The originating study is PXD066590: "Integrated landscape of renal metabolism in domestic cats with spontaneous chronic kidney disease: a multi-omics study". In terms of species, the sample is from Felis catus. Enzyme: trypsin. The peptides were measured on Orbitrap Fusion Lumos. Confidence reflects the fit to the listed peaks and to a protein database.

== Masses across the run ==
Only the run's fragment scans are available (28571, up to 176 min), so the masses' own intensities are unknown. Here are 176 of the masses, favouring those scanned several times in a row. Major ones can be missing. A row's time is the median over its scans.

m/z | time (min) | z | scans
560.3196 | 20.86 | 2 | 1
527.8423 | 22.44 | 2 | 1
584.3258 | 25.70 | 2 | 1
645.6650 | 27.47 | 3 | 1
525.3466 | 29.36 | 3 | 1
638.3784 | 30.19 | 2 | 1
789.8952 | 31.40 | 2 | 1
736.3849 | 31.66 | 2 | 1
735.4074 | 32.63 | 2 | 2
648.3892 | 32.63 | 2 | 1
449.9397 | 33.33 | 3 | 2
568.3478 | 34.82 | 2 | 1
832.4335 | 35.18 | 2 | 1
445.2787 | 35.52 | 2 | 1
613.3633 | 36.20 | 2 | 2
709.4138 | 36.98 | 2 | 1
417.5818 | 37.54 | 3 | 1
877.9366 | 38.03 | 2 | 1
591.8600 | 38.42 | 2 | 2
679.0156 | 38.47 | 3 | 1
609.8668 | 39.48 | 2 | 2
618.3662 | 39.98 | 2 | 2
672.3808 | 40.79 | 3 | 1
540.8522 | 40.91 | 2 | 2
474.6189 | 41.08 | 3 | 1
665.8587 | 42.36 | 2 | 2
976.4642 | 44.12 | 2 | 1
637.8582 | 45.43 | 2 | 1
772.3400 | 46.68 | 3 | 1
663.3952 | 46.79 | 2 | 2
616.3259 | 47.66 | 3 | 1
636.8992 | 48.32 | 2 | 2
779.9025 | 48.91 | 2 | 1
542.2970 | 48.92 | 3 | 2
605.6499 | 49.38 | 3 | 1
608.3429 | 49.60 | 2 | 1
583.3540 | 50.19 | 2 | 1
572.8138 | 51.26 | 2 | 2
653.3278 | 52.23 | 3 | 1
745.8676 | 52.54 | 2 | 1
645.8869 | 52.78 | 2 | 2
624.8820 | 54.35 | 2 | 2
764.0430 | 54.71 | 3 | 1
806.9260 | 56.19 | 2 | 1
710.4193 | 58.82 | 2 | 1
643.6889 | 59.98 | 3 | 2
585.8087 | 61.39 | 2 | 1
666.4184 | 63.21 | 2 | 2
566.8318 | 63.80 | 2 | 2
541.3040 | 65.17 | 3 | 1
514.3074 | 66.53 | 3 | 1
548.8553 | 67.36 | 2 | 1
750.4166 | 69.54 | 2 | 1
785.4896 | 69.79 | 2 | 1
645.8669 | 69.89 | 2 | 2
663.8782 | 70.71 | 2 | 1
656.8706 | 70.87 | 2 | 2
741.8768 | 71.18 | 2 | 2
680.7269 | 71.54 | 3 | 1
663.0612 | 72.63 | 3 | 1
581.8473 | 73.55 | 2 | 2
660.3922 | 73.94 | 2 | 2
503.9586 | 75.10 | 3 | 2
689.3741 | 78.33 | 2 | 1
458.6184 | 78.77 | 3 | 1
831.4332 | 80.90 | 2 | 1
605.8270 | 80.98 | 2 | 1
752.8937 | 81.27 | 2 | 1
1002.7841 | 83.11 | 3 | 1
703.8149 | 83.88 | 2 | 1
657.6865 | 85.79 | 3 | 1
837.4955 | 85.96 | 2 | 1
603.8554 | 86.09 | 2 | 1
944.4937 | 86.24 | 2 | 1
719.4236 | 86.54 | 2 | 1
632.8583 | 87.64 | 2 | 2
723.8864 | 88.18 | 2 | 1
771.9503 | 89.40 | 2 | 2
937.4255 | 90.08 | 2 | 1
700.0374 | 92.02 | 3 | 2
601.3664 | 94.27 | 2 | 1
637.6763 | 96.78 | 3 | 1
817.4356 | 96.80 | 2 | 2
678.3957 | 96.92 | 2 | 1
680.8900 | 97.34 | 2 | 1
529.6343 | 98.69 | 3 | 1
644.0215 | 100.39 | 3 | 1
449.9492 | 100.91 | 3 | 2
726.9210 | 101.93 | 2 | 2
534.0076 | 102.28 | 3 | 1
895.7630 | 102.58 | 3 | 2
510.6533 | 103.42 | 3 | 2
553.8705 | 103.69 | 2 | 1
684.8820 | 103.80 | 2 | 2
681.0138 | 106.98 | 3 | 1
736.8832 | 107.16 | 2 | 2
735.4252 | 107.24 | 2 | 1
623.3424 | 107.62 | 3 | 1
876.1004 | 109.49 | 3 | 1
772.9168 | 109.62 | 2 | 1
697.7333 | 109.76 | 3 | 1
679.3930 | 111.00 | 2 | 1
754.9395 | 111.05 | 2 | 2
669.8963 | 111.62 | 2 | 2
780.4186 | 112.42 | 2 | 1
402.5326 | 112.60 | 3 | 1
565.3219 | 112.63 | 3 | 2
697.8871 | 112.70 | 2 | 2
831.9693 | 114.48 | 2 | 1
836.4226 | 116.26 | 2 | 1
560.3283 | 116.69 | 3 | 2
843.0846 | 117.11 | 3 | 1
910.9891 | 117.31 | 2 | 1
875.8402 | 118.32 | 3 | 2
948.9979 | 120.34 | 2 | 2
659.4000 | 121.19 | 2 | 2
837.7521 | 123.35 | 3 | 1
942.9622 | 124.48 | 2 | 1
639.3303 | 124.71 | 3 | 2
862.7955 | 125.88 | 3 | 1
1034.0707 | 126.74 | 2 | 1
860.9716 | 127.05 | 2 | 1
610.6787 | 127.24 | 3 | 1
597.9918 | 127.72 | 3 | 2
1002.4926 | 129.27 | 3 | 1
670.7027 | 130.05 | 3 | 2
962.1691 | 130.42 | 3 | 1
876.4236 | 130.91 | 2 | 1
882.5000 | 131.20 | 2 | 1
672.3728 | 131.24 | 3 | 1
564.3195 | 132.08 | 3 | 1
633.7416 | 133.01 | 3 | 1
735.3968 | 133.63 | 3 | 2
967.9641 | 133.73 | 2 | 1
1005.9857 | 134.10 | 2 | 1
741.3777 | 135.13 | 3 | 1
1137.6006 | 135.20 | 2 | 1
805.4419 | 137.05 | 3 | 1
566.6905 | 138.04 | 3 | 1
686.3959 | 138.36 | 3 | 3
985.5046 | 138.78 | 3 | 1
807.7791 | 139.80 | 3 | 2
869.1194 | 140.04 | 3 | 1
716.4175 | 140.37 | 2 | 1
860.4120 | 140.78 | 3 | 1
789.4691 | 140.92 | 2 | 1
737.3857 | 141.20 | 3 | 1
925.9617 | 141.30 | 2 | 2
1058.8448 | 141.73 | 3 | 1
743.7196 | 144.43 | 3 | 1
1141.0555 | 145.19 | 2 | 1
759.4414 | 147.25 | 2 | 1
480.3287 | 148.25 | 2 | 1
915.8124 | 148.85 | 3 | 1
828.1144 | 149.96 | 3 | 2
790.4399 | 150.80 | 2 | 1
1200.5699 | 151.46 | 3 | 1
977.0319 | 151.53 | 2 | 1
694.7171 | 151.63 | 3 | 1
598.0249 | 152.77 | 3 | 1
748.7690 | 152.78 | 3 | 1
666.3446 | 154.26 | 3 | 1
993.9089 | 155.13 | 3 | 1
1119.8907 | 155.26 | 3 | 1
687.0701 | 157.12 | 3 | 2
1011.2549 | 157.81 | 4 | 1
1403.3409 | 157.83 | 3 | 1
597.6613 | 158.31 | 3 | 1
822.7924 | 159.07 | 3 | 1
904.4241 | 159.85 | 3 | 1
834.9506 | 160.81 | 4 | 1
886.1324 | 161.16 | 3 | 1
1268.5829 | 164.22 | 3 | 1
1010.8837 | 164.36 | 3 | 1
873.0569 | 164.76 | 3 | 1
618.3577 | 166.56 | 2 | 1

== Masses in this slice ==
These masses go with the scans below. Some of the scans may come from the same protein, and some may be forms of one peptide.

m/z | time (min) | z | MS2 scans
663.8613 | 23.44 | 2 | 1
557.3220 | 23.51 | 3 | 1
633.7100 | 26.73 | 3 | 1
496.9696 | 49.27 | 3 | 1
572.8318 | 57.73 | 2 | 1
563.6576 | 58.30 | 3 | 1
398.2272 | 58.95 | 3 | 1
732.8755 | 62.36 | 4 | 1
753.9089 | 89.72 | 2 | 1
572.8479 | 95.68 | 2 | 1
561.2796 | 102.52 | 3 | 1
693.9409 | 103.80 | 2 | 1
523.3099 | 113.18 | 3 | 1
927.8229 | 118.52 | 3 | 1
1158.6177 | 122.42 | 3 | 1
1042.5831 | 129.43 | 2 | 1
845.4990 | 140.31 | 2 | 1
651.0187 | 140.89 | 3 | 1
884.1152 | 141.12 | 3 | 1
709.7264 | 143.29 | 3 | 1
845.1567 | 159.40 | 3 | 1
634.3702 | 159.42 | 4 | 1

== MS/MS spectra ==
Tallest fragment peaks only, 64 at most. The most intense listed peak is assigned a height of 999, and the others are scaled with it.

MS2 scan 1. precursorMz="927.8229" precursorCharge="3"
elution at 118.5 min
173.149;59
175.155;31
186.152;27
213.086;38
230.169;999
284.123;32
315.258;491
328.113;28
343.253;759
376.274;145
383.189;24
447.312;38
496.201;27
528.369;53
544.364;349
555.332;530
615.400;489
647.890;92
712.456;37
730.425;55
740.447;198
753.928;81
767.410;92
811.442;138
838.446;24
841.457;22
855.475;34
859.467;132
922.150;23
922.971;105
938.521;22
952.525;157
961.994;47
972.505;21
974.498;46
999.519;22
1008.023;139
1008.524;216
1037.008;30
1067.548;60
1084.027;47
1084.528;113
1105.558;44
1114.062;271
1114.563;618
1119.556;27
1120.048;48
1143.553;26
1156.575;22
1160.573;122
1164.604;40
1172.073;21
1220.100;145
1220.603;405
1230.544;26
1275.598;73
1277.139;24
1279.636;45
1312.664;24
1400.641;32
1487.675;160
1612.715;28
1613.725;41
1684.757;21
Proposed sequence: (+229.16)-IPDPDAVK(+229.16)PDDWDEDAPAK(+229.16)
Probability: 0.99
From: Calnexin (CANX, A0ABI7ZKC6)
Peak assignments:
internal PD: 213.086
whole tag: 230.169
internal PDA: 284.123
a1: 315.258
internal DPD: 328.113
b1: 343.253
y1: 376.274
internal PDAV: 383.189
y2: 447.312
internal PDPDA: 496.201
internal AVK(+229.16): 528.369
y3: 544.364
b3: 555.332
y4: 615.400
b8++: 647.890
y5: 730.425
internal PDAVK(+229.16): 740.447
b10++: 753.928
b5: 767.410
b11++: 811.442
b6: 838.446
y6-H2O: 841.457
y6: 859.467
prec-NH3+++: 922.150
y12++: 922.971
b13++: 961.994
y13++: 972.505
y7: 974.498
y14-NH3++: 999.519
y14++: 1008.023
y14++ isotope: 1008.524
b15++: 1084.027
b15++ isotope: 1084.528
y16-NH3++: 1105.558
y16++: 1114.062
y16++ isotope: 1114.563
b16++: 1119.556
b16++ isotope: 1120.048
y8-NH3: 1143.553
y8: 1160.573
y18++: 1220.100
y18++ isotope: 1220.603
y9: 1275.598
y11: 1487.675

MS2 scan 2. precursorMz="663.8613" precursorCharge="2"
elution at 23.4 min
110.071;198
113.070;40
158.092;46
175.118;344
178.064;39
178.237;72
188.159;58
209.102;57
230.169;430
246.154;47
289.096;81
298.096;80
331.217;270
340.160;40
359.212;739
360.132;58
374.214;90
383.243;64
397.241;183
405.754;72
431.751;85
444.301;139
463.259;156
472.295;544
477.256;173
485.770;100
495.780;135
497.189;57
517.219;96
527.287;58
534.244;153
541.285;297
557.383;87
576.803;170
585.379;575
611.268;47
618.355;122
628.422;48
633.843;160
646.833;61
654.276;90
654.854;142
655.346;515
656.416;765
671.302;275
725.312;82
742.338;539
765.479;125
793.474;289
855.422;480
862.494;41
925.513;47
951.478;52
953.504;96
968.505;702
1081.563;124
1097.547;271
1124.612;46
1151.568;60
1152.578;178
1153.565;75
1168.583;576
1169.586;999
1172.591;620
Proposed sequence: (+229.16)-ELIAHC(+57.02)QAR
Probability: 0.99
From: Aldo-keto reductase family 1 member A1 (AKR1A1, A0ABI8A0B5)
Peak assignments:
immonium H: 110.071
y1-NH3: 158.092
y1: 175.118
internal AH: 209.102
whole tag: 230.169
y2: 246.154
internal C(+57.02)Q: 289.096
internal HC(+57.02): 298.096
a1: 331.217
b1: 359.212
internal C(+57.02)QA: 360.132
y3: 374.214
b5++: 397.241
a2: 444.301
b2: 472.295
b6++: 477.256
internal AHC(+57.02)Q: 497.189
y4-NH3: 517.219
y4: 534.244
b7++: 541.285
a3: 557.383
b8++: 576.803
b3: 585.379
a4: 628.422
y5-NH3: 654.276
prec-H2O++: 654.854
prec-NH3++: 655.346
b4: 656.416
y5: 671.302
y6-NH3: 725.312
y6: 742.338
a5: 765.479
b5: 793.474
y7: 855.422
a6: 925.513
y8-NH3: 951.478
b6: 953.504
y8: 968.505
b7: 1081.563

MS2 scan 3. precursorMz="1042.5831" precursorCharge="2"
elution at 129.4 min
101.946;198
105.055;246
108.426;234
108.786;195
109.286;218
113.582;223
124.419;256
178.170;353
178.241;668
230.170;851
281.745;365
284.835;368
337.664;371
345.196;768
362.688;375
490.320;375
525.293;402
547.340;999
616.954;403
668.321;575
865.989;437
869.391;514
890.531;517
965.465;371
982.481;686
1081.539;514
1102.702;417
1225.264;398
Proposed sequence: (+229.16)-DHADSNIVIMLVGNK(+229.16)
Probability: 0.99
From: RAB11A, member RAS oncogene family (RAB11A, A0ABI7ZG67)
Peak assignments:
whole tag: 230.170
b1: 345.196
y2: 490.320
a3: 525.293
y3: 547.340
b4: 668.321
b6: 869.391
y6: 890.531
b7-NH3: 965.465
b7: 982.481
b8: 1081.539
y8: 1102.702

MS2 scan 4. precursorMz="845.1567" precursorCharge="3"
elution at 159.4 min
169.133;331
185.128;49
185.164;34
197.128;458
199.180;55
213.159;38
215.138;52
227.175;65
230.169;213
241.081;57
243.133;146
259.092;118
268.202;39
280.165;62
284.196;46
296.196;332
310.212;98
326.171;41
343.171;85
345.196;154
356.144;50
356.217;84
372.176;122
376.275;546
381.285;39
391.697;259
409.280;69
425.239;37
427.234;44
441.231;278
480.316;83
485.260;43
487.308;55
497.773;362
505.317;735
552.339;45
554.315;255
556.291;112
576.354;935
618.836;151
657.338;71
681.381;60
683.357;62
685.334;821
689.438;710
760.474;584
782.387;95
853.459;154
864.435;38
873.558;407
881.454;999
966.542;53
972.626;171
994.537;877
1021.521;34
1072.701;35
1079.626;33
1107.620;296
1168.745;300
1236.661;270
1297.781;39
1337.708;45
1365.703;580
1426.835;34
Proposed sequence: (+229.16)-DPNEPVLLEEPVVLALAEK(+229.16)
Probability: 0.99
From: Aldo-keto reductase family 1 member A1 (AKR1A1, A0ABI8A0B5)
Peak assignments:
internal PV-CO: 169.133
internal LA: 185.128
internal VL-CO: 185.164
internal PV: 197.128
internal LL-CO: 199.180
internal VL: 213.159
internal LE-CO: 215.138
internal LL: 227.175
whole tag: 230.169
internal EE-H2O: 241.081
internal LE: 243.133
internal EE: 259.092
y3-NH3++: 280.165
internal VLA: 284.196
internal PVV: 296.196
internal PVL: 310.212
internal EPV: 326.171
b1: 345.196
internal EEP: 356.144
internal LLE: 356.217
internal LEE: 372.176
y1: 376.275
internal PVVL: 409.280
internal EPVV: 425.239
internal PVVLA: 480.316
internal LLEE: 485.260
y2-H2O: 487.308
y2: 505.317
internal PVLLE: 552.339
b3: 556.291
y3: 576.354
a4: 657.338
internal PVLLEE: 681.381
b4: 685.334
y4: 689.438
y5: 760.474
b5: 782.387
a6: 853.459
b6-NH3: 864.435
y6: 873.558
b6: 881.454
a7: 966.542
y7: 972.626
b7: 994.537
a8: 1079.626
b8: 1107.620
y9: 1168.745
b9: 1236.661
y10: 1297.781
a10: 1337.708
b10: 1365.703
y11: 1426.835

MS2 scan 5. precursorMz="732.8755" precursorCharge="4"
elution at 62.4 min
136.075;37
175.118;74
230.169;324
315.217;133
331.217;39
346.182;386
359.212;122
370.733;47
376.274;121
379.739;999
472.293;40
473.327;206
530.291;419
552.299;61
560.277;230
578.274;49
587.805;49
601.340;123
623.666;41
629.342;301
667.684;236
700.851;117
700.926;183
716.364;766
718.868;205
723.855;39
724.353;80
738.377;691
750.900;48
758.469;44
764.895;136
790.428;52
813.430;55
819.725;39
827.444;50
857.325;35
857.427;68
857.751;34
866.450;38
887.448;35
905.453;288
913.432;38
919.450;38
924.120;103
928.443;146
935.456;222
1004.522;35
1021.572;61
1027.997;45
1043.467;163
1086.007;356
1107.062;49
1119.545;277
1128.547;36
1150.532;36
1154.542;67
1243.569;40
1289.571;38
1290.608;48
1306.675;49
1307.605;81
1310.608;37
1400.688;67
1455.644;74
Proposed sequence: (+229.16)-EIEDPDDQK(+229.16)PEDWDERPK(+229.16)
Probability: 0.99
From: Calnexin (CANX, A0ABI7ZKC6)
Peak assignments:
whole tag: 230.169
y3++: 315.217
a1: 331.217
b1: 359.212
y4-H2O++: 370.733
y1: 376.274
y4++: 379.739
b2: 472.293
y2: 473.327
y6++: 530.291
y7++: 587.805
b3: 601.340
y11+++: 629.342
y12+++: 667.684
y9++: 700.851
b4: 716.364
y14+++: 738.377
y4: 758.469
b9++: 764.895
internal PDDQK(+229.16): 813.430
y16+++: 819.725
y17+++: 857.427
b6: 928.443
b12++: 935.456
b7: 1043.467
b14++: 1086.007
y14++: 1107.062
b15++: 1150.532
y9: 1400.688

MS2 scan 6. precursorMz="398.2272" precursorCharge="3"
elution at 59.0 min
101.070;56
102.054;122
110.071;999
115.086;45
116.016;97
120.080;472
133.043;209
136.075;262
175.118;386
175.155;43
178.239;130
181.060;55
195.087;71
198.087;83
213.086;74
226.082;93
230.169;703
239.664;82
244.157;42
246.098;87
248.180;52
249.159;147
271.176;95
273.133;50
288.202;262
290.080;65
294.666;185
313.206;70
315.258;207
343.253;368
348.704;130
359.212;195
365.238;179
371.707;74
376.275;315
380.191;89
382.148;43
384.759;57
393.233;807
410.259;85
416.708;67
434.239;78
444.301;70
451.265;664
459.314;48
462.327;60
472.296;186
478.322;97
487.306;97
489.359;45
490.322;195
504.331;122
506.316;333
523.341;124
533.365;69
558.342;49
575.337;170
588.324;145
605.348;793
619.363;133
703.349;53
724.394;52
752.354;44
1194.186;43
Proposed sequence: (+229.16)-IFDHYIR
Probability: 0.99
From: Aminotransferase class I/classII large domain-containing protein (KYAT1, A0ABI8AII4)
Peak assignments:
immonium H: 110.071
immonium F: 120.080
immonium Y: 136.075
y1: 175.118
whole tag: 230.169
y2-NH3: 271.176
y2: 288.202
y4++: 294.666
a1: 315.258
b1: 343.253
b4++: 371.707
y6-H2O++: 416.708
y3-NH3: 434.239
y3: 451.265
a2: 462.327
b2: 490.322
y4: 588.324
b3: 605.348
y5: 703.349
b4-H2O: 724.394

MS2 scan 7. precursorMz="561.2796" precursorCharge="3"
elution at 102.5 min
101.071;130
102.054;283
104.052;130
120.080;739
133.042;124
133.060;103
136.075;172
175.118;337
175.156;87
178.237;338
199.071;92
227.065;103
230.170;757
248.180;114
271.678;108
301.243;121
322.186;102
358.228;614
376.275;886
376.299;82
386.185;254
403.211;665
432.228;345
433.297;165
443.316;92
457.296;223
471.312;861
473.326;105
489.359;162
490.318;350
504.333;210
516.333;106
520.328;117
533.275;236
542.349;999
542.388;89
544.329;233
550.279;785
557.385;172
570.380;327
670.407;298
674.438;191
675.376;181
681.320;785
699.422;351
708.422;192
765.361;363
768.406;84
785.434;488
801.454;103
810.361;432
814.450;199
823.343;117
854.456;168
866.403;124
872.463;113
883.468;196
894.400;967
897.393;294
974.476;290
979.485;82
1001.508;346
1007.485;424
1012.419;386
Proposed sequence: (+229.16)-QLAQDSEMFPMR
Probability: 0.99
From: D-aspartate oxidase (DDO, A0ABI7VYI5)
Peak assignments:
immonium Q: 101.071
immonium E: 102.054
immonium M: 104.052
immonium F: 120.080
y1: 175.118
whole tag: 230.170
b1: 358.228
y3-NH3: 386.185
y3: 403.211
a2: 443.316
b2: 471.312
b3: 542.349
y4: 550.279
b4: 670.407
y5: 681.320
b5-NH3: 768.406
b5: 785.434
y6: 810.361
b6-H2O: 854.456
b6: 872.463
y7: 897.393
b7: 1001.508
y8: 1012.419

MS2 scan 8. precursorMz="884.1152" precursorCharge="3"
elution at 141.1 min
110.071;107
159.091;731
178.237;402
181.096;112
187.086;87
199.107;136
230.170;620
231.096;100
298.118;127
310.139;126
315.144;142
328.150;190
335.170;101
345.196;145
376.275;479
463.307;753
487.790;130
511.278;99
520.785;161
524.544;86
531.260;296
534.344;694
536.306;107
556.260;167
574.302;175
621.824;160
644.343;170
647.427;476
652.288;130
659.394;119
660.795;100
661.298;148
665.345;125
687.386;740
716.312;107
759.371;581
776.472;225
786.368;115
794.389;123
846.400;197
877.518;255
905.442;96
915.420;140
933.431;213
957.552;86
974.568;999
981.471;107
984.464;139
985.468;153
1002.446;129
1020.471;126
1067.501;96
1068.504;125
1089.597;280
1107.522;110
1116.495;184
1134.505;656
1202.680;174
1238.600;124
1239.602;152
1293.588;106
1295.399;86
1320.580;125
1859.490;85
Proposed sequence: (+229.16)-DGELDSSSNWQLDPTELASK(+229.16)
Probability: 0.99
From: Aminotransferase class I/classII large domain-containing protein (KYAT1, A0ABI8AII4)
Peak assignments:
immonium W: 159.091
internal PT-H2O: 181.096
internal PT: 199.107
whole tag: 230.170
internal TE: 231.096
internal PTE-H2O: 310.139
internal WQ: 315.144
internal PTE: 328.150
b1: 345.196
y1: 376.275
y2: 463.307
y7++: 487.790
b3: 531.260
y3: 534.344
b4: 644.343
y4: 647.427
b5: 759.371
y5: 776.472
b6: 846.400
y6: 877.518
a7: 905.442
b7-H2O: 915.420
b7: 933.431
y7: 974.568
b8-H2O: 1002.446
b8: 1020.471
y8: 1089.597
b9-H2O: 1116.495
b9: 1134.505
y9: 1202.680
b10: 1320.580

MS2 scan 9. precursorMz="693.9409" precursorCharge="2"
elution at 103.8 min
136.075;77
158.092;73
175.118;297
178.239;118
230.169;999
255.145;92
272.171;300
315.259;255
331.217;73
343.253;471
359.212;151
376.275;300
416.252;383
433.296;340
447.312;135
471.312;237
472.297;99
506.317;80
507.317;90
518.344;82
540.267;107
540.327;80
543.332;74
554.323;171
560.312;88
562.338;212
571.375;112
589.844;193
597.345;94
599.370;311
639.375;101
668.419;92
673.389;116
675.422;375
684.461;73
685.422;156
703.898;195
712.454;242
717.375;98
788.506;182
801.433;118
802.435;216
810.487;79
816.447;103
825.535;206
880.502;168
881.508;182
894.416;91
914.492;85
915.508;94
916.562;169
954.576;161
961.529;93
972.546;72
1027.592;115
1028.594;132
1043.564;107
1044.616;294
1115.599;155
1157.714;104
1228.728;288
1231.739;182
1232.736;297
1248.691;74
Proposed sequence: (+229.16)-IQQIIEGK(+229.16)
Probability: 0.99
From: Dynamin-like GTPase OPA1, mitochondrial (OPA1, A0ABI7ZJL2)
Peak assignments:
whole tag: 230.169
a1: 315.259
b1: 343.253
y1: 376.275
y2: 433.296
b2: 471.312
y3: 562.338
a3: 571.375
b3: 599.370
y4: 675.422
a4: 684.461
prec-NH3++: 685.422
b4: 712.454
y5: 788.506
b5: 825.535
y6: 916.562
b6: 954.576
y7-NH3: 1027.592
y7-NH3 isotope: 1028.594
y7: 1044.616

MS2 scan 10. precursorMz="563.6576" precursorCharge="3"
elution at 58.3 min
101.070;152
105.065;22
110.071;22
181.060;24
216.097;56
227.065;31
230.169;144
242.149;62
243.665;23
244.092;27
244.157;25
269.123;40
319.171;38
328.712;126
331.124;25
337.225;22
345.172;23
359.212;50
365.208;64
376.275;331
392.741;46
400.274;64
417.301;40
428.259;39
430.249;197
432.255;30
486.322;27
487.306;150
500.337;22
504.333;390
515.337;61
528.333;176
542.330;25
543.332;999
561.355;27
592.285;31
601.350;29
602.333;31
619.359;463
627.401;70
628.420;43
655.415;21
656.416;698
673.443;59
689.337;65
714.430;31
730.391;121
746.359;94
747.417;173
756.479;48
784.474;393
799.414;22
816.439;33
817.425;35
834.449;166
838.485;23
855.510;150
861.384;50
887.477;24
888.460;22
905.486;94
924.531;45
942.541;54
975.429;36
Proposed sequence: (+229.16)-EALLQASQDQK(+229.16)
Probability: 0.99
From: FERM domain-containing protein (MSN, A0ABI7X2K5)
Peak assignments:
immonium Q: 101.070
internal SQ: 216.097
whole tag: 230.169
internal LQ: 242.149
internal QD: 244.092
y2-NH3++: 244.157
internal SQD: 331.124
b1: 359.212
y4-H2O++: 365.208
y1: 376.275
b2: 430.249
y2-H2O: 486.322
y2-NH3: 487.306
y2: 504.333
a3: 515.337
b3: 543.332
y3-H2O: 601.350
y3-NH3: 602.333
y3: 619.359
a4: 628.420
b4: 656.416
y4-NH3: 730.391
y4: 747.417
a5: 756.479
b5: 784.474
y5-H2O: 816.439
y5-NH3: 817.425
y5: 834.449
b6-NH3: 838.485
b6: 855.510
y6-H2O: 887.477
y6-NH3: 888.460
y6: 905.486
b7-H2O: 924.531
b7: 942.541

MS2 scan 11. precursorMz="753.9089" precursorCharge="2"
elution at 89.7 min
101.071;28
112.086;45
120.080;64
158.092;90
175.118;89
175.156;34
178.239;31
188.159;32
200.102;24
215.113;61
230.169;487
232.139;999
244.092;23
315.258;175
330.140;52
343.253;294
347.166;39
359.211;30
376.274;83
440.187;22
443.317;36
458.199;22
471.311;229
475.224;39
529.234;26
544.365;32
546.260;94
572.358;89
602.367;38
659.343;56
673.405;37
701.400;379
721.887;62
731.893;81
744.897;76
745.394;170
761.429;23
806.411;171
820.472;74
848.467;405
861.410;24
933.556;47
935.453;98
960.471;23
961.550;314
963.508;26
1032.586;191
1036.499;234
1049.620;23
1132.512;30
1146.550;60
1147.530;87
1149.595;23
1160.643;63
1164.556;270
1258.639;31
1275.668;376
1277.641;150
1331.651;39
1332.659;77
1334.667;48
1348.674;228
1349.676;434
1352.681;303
Proposed sequence: (+229.16)-LQTEFLAQDGR
Probability: 0.99
From: D-aspartate oxidase (DDO, A0ABI7VYI5)
Peak assignments:
immonium Q: 101.071
immonium R-NH3: 112.086
immonium F: 120.080
y1-NH3: 158.092
y1: 175.118
internal AQ: 200.102
y2-NH3: 215.113
whole tag: 230.169
y2: 232.139
internal QD: 244.092
a1: 315.258
y3-NH3: 330.140
b1: 343.253
y3: 347.166
a2: 443.317
y4-NH3: 458.199
b2: 471.311
y4: 475.224
y5-NH3: 529.234
a3: 544.365
y5: 546.260
b3: 572.358
y6: 659.343
a4: 673.405
b4: 701.400
prec-H2O++: 744.897
prec-NH3++: 745.394
y7: 806.411
a5: 820.472
b5: 848.467
a6: 933.556
y8: 935.453
b6: 961.550
b7: 1032.586
y9: 1036.499
y10-H2O: 1146.550
y10-NH3: 1147.530
b8: 1160.643
y10: 1164.556
b9-NH3: 1258.639
b9: 1275.668

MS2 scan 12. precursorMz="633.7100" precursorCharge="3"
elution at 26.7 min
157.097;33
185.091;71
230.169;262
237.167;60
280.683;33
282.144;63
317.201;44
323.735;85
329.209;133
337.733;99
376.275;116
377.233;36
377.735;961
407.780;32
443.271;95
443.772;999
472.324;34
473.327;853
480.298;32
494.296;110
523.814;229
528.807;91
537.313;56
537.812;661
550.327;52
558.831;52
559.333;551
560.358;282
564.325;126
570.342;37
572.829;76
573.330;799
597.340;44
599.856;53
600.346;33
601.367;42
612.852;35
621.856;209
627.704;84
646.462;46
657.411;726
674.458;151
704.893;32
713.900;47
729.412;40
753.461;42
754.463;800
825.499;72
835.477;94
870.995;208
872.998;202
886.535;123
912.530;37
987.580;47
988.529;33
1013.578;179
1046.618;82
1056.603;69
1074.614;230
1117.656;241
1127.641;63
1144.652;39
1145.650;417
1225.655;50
Proposed sequence: (+229.16)-SK(+229.16)PDTSAPPSPK(+229.16)
Probability: 0.99
From: Calnexin (CANX, A0ABI7ZKC6)
Peak assignments:
internal PS-CO: 157.097
internal PS: 185.091
whole tag: 230.169
y2++: 237.167
y3++: 280.683
internal PPS: 282.144
b1: 317.201
y4++: 329.209
b2++: 337.733
y1: 376.275
y5++: 377.735
b4++: 443.772
y2: 473.327
b5++: 494.296
b6-H2O++: 528.807
b6++: 537.812
y3: 560.358
b7-H2O++: 564.325
internal K(+229.16)PD: 570.342
b7++: 573.330
b8-H2O++: 612.852
b8++: 621.856
prec-H2O+++: 627.704
a2: 646.462
y4: 657.411
b2: 674.458
b10-H2O++: 704.893
b10++: 713.900
y5: 754.463
y6: 825.499
b4: 886.535
y7: 912.530
b5: 987.580
y8: 1013.578
a6: 1046.618
b6-H2O: 1056.603
b6: 1074.614
a7: 1117.656
b7-H2O: 1127.641
b7: 1145.650
y10: 1225.655

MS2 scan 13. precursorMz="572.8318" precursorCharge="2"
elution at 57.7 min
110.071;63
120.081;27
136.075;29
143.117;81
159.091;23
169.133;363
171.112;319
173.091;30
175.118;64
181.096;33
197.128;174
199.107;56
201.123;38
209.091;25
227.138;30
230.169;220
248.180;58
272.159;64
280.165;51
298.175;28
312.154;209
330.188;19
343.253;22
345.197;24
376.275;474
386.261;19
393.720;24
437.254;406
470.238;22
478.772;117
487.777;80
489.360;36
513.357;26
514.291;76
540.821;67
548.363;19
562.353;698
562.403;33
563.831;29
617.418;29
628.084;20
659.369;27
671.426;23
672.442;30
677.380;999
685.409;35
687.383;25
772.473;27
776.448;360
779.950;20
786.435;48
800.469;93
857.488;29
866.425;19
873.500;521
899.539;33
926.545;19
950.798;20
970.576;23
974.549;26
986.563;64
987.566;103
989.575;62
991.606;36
Proposed sequence: unknown

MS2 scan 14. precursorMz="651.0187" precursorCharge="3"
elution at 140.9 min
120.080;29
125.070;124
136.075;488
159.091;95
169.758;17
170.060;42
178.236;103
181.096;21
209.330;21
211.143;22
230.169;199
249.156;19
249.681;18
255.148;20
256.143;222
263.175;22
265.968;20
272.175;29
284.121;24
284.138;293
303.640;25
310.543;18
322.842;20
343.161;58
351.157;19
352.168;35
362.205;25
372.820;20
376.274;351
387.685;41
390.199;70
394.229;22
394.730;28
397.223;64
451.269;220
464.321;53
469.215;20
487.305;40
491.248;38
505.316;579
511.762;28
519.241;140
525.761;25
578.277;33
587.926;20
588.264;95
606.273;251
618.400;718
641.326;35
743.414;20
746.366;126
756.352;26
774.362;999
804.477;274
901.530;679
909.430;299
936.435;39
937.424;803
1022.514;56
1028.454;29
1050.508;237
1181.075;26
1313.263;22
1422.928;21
Proposed sequence: (+229.16)-C(+57.02)ESPAYLPWLEK(+229.16)
Probability: 0.99
From: D-aspartate oxidase (DDO, A0ABI7VYI5)
Peak assignments:
immonium Y: 136.075
immonium W: 159.091
internal LP: 211.143
whole tag: 230.169
internal PW-CO: 256.143
internal PW: 284.138
a1: 362.205
y1: 376.274
b1: 390.199
y4-NH3++: 394.229
internal LPW: 397.223
y5++: 451.269
y2-H2O: 487.305
a2: 491.248
y2: 505.316
b2: 519.241
a3: 578.277
b3-H2O: 588.264
b3: 606.273
y3: 618.400
a5: 746.366
b5-H2O: 756.352
b5: 774.362
y4: 804.477
y5: 901.530
a6: 909.430
b6: 937.424
a7: 1022.514
b7: 1050.508

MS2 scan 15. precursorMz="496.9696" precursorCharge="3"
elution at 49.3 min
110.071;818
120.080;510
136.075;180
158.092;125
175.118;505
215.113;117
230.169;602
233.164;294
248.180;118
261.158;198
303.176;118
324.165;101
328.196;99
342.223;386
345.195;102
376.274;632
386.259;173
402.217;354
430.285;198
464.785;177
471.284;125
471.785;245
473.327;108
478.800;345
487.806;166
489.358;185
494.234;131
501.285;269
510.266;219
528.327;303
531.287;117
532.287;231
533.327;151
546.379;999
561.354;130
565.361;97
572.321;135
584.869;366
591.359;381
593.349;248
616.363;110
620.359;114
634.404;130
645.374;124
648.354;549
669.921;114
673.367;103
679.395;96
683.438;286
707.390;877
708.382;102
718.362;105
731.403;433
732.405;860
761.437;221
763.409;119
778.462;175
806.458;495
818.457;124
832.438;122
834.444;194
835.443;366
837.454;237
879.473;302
Proposed sequence: (+229.16)-SLYNVHGLK(+229.16)
Probability: 0.99
From: Aspartate beta-hydroxylase (ASPH, A0ABI7WJA8)
Peak assignments:
immonium H: 110.071
immonium Y: 136.075
whole tag: 230.169
y4++: 342.223
y1: 376.274
b2: 430.285
y2: 489.358
y3: 546.379
b3: 593.349
a4: 679.395
y4: 683.438
b4: 707.390
a5: 778.462
b5: 806.458

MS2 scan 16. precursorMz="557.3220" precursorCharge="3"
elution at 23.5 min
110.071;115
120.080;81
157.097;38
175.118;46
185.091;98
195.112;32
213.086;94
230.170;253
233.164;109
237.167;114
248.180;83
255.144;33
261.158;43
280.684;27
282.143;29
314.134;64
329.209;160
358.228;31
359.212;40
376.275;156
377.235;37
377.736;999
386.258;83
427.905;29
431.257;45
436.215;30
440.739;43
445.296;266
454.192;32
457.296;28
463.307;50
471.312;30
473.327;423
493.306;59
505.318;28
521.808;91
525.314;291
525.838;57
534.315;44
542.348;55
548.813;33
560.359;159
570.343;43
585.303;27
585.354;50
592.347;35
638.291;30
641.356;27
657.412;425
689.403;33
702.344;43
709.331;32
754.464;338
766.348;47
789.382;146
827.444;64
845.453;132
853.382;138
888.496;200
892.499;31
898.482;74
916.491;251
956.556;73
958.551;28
Against scan 12, this peptide measures about 229.16 Da lighter. The peaks in common include that scan's y2, y2++, y3, y3++, y4, y4++, y5 and y5++. Shifted by that mass: that scan's b2 to 445.296, b6 to 845.453, b7 to 916.491.
Proposed sequence: SK(+229.16)PDTSAPPSPK(+229.16)
Probability: 0.99
From: Calnexin (CANX, A0ABI7ZKC6)
Peak assignments:
internal PS-CO: 157.097
internal PS: 185.091
internal PP: 195.112
internal PD: 213.086
whole tag: 230.170
y2++: 237.167
y3++: 280.684
internal PPS: 282.143
internal PDT: 314.134
y4++: 329.209
y1: 376.275
y5++: 377.736
b2: 445.296
y2: 473.327
b3: 542.348
y3: 560.359
internal K(+229.16)PD: 570.343
y4: 657.412
y5: 754.464
b6-H2O: 827.444
b6: 845.453
a7: 888.496
b7-H2O: 898.482
b7: 916.491

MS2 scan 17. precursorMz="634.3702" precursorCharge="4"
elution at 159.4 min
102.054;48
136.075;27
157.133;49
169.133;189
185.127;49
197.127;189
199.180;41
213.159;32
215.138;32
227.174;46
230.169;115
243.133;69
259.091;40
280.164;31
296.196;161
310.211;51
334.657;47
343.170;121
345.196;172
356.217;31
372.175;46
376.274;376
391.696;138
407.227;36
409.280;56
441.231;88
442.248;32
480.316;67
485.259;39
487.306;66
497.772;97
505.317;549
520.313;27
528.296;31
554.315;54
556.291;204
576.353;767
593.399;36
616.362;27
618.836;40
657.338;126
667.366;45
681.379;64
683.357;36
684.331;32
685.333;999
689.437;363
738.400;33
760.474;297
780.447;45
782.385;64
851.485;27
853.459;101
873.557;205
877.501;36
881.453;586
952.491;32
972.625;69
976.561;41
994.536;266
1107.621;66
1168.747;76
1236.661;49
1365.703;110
Proposed sequence: (+229.16)-DPNEPVLLEEPVVLALAEK(+229.16) with an M+1 precursor
Probability: 0.99
From: Aldo-keto reductase family 1 member A1 (AKR1A1, A0ABI8A0B5)
Peak assignments:
immonium E: 102.054
internal LA-CO: 157.133
internal PV-CO: 169.133
internal LA: 185.127
internal PV: 197.127
internal LL-CO: 199.180
internal VL: 213.159
internal LE-CO: 215.138
internal LL: 227.174
whole tag: 230.169
internal LE: 243.133
internal EE: 259.091
y3-NH3++: 280.164
internal PVV: 296.196
internal PVL: 310.211
b1: 345.196
internal LLE: 356.217
internal LEE: 372.175
y1: 376.274
internal PVVL: 409.280
b2: 442.248
internal PVVLA: 480.316
internal LLEE: 485.259
y2-H2O: 487.306
y2: 505.317
a3: 528.296
b3: 556.291
y3: 576.353
internal PVVLAL: 593.399
a4: 657.338
internal PVLLEE: 681.379
b4: 685.333
y4: 689.437
y5: 760.474
b5: 782.385
a6: 853.459
y6: 873.557
b6: 881.453
y7: 972.625
b7: 994.536
b8: 1107.621
y9: 1168.747
b9: 1236.661
b10: 1365.703

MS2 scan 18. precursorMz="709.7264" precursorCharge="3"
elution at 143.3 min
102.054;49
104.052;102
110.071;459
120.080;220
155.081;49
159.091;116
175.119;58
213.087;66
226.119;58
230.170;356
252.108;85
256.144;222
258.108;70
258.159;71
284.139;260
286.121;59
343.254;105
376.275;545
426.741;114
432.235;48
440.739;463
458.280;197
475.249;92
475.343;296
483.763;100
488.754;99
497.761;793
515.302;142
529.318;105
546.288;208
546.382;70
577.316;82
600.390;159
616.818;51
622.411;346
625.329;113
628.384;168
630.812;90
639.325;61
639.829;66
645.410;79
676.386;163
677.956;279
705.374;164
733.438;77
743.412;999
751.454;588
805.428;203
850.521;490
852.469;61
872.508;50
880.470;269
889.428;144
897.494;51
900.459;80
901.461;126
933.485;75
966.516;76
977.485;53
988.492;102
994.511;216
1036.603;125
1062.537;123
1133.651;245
Proposed sequence: (+229.16)-LDGIDHNPWVEFVK(+229.16)
Probability: 0.99
From: Aminotransferase class I/classII large domain-containing protein (KYAT1, A0ABI8AII4)
Peak assignments:
immonium E: 102.054
immonium H: 110.071
immonium F: 120.080
immonium W: 159.091
whole tag: 230.170
internal HN: 252.108
internal PW-CO: 256.144
internal PW: 284.139
b1: 343.254
y1: 376.275
b6++: 440.739
b2: 458.280
y2: 475.343
b7-H2O++: 488.754
b7++: 497.761
b3: 515.302
b8++: 546.288
a4: 600.390
y3: 622.411
b4: 628.384
b9-NH3++: 630.812
b9++: 639.325
b9++ isotope: 639.829
y4-H2O: 733.438
b5: 743.412
y4: 751.454
y5: 850.521
b6: 880.470
a7: 966.516
b7-NH3: 977.485
b7: 994.511
y6: 1036.603
y7: 1133.651

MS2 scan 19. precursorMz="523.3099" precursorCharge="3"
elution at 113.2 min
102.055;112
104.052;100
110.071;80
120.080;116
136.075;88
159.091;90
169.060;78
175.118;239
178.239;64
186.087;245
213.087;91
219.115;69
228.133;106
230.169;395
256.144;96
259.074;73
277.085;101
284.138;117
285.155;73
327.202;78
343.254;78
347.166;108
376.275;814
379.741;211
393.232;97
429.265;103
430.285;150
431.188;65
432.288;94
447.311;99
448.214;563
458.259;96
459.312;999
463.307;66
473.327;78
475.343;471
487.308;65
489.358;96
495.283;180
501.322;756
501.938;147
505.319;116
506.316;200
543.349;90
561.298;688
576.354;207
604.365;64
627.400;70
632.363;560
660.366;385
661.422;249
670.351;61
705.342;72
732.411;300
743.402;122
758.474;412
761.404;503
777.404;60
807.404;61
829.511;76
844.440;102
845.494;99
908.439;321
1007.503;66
Proposed sequence: GQVLNVQAPWVK(+229.16)
Probability: 0.99
From: D-aspartate oxidase (DDO, A0ABI7VYI5)
Peak assignments:
immonium W: 159.091
b2-NH3: 169.060
b2: 186.087
whole tag: 230.169
b3: 285.155
internal VLN: 327.202
y1: 376.275
y4++: 379.741
y2: 475.343
y3: 661.422
y4: 758.474
y5: 829.511

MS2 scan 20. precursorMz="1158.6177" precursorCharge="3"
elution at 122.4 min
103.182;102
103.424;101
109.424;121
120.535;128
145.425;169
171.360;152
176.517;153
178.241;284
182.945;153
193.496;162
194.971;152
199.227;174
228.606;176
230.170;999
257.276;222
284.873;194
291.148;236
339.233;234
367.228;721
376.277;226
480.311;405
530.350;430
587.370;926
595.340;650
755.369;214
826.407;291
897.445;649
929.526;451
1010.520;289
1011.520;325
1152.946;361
Proposed sequence: (+229.16)-HIDC(+57.02)AAIYGNETEIGEALK(+229.16)ENVGPGK(+229.16) with an M+1 precursor
Probability: 0.90
From: Aldo-keto reductase family 1 member A1 (AKR1A1, A0ABI8A0B5)
Peak assignments:
whole tag: 230.170
a1: 339.233
b1: 367.228
y1: 376.277
b2: 480.311
y3: 530.350
y4: 587.370
b3: 595.340
b4: 755.369
b5: 826.407
b6: 897.445
y7: 929.526
b7: 1010.520
b7 isotope: 1011.520

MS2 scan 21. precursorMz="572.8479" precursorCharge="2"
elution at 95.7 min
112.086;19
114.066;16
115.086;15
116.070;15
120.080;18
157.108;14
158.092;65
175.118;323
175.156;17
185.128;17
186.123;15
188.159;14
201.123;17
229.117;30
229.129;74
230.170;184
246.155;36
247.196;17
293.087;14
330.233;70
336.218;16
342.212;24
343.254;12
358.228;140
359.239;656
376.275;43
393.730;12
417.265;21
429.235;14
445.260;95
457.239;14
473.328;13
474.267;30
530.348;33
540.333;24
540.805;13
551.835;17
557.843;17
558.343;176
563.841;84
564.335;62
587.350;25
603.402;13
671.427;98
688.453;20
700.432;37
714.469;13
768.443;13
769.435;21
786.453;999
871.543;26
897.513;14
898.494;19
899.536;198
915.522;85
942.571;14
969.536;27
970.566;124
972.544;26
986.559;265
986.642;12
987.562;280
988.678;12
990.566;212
Proposed sequence: (+229.16)-QSLLDLAR
Probability: 0.70
Next best: (+229.16)-QSILDLAR - 0.30
The sequence fits with Ile and with Leu.
From: Branched-chain-amino-acid aminotransferase (BCAT2, A0ABI8AA92)
Peak assignments, assuming the first:
immonium R-NH3: 112.086
y1-H2O: 157.108
y1-NH3: 158.092
y1: 175.118
internal LA: 185.128
internal SL: 201.123
internal LD: 229.117
y2-NH3: 229.129
whole tag: 230.170
y2: 246.155
a1: 330.233
y3-NH3: 342.212
b1: 358.228
y3: 359.239
a2: 417.265
internal SLLD: 429.235
b2: 445.260
y4-NH3: 457.239
y4: 474.267
a3: 530.348
b3-H2O: 540.333
b3: 558.343
prec-H2O++: 563.841
prec-NH3++: 564.335
y5: 587.350
b4: 671.427
y6: 700.432
b5-H2O: 768.443
b5: 786.453
a6: 871.543
b6: 899.536
b7: 970.566

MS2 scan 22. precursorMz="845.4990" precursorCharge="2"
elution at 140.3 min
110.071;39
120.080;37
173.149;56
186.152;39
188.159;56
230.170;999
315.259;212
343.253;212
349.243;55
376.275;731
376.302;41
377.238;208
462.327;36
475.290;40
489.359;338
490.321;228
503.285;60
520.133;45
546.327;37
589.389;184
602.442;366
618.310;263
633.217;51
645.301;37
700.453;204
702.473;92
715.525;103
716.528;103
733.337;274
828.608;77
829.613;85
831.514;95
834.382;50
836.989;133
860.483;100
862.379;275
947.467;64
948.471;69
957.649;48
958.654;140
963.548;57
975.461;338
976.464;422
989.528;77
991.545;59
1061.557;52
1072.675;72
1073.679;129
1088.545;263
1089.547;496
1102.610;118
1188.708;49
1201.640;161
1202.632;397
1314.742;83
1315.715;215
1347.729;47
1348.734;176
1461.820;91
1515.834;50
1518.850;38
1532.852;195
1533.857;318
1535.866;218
Proposed sequence: (+229.16)-IC(+57.02)DDELILIK(+229.16)
Probability: 0.99
From: T-complex protein 1 subunit alpha (TCP1, A0ABI7Z4U7)
Peak assignments:
whole tag: 230.170
a1: 315.259
b1: 343.253
y1: 376.275
a2: 475.290
y2: 489.359
b2: 503.285
internal C(+57.02)DDE: 520.133
y3: 602.442
b3: 618.310
y4: 715.525
b4: 733.337
y5: 828.608
a5: 834.382
prec-NH3++: 836.989
b5: 862.379
a6: 947.467
a6 isotope: 948.471
y6: 957.649
b6: 975.461
y7: 1072.675
b7: 1088.545
b8: 1201.640
y9: 1347.729

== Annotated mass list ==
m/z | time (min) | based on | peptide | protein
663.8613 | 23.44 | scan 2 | (+229.16)-ELIAHC(+57.02)QAR | AKR1A1
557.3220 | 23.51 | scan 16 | SK(+229.16)PDTSAPPSPK(+229.16) | CANX
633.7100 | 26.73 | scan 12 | (+229.16)-SK(+229.16)PDTSAPPSPK(+229.16) | CANX
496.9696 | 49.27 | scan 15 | (+229.16)-SLYNVHGLK(+229.16) | ASPH
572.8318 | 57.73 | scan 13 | unlabelled | -
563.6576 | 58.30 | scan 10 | (+229.16)-EALLQASQDQK(+229.16) | MSN
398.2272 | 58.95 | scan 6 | (+229.16)-IFDHYIR | KYAT1
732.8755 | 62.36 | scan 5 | (+229.16)-EIEDPDDQK(+229.16)PEDWDERPK(+229.16) | CANX
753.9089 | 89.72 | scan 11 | (+229.16)-LQTEFLAQDGR | DDO
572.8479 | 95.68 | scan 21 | (+229.16)-QSLLDLAR (I or L uncertain) | BCAT2
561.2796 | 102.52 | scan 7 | (+229.16)-QLAQDSEMFPMR | DDO
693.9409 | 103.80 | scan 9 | (+229.16)-IQQIIEGK(+229.16) | OPA1
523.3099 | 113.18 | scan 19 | GQVLNVQAPWVK(+229.16) | DDO
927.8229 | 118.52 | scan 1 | (+229.16)-IPDPDAVK(+229.16)PDDWDEDAPAK(+229.16) | CANX
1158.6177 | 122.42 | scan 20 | (+229.16)-HIDC(+57.02)AAIYGNETEIGEALK(+229.16)ENVGPGK(+229.16) with an M+1 precursor | AKR1A1
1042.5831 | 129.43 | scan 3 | (+229.16)-DHADSNIVIMLVGNK(+229.16) | RAB11A
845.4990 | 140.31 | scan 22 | (+229.16)-IC(+57.02)DDELILIK(+229.16) | TCP1
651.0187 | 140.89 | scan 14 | (+229.16)-C(+57.02)ESPAYLPWLEK(+229.16) | DDO
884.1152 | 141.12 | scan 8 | (+229.16)-DGELDSSSNWQLDPTELASK(+229.16) | KYAT1
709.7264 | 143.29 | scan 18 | (+229.16)-LDGIDHNPWVEFVK(+229.16) | KYAT1
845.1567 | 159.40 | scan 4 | (+229.16)-DPNEPVLLEEPVVLALAEK(+229.16) | AKR1A1
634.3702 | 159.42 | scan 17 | (+229.16)-DPNEPVLLEEPVVLALAEK(+229.16) with an M+1 precursor | AKR1A1

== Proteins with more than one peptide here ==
- Scans 1, 5, 12 and 16: 3 peptides of Calnexin (CANX, A0ABI7ZKC6). These scans cover residues 47-58 and 276-312 of its 553 residues.
- Scans 2, 4, 17 and 20: 3 peptides of Aldo-keto reductase family 1 member A1 (AKR1A1, A0ABI8A0B5). These scans cover residues 43-68, 195-203 and 222-240 of its 325 residues.
- Scans 6, 8 and 18: 3 peptides of Aminotransferase class I/classII large domain-containing protein (KYAT1, A0ABI8AII4). These scans cover residues 44-57, 185-204 and 427-433 of its 459 residues.
- Scans 7, 11, 14 and 19: 4 peptides of D-aspartate oxidase (DDO, A0ABI7VYI5). These scans cover residues 174-185, 222-245 and 320-330 of its 375 residues.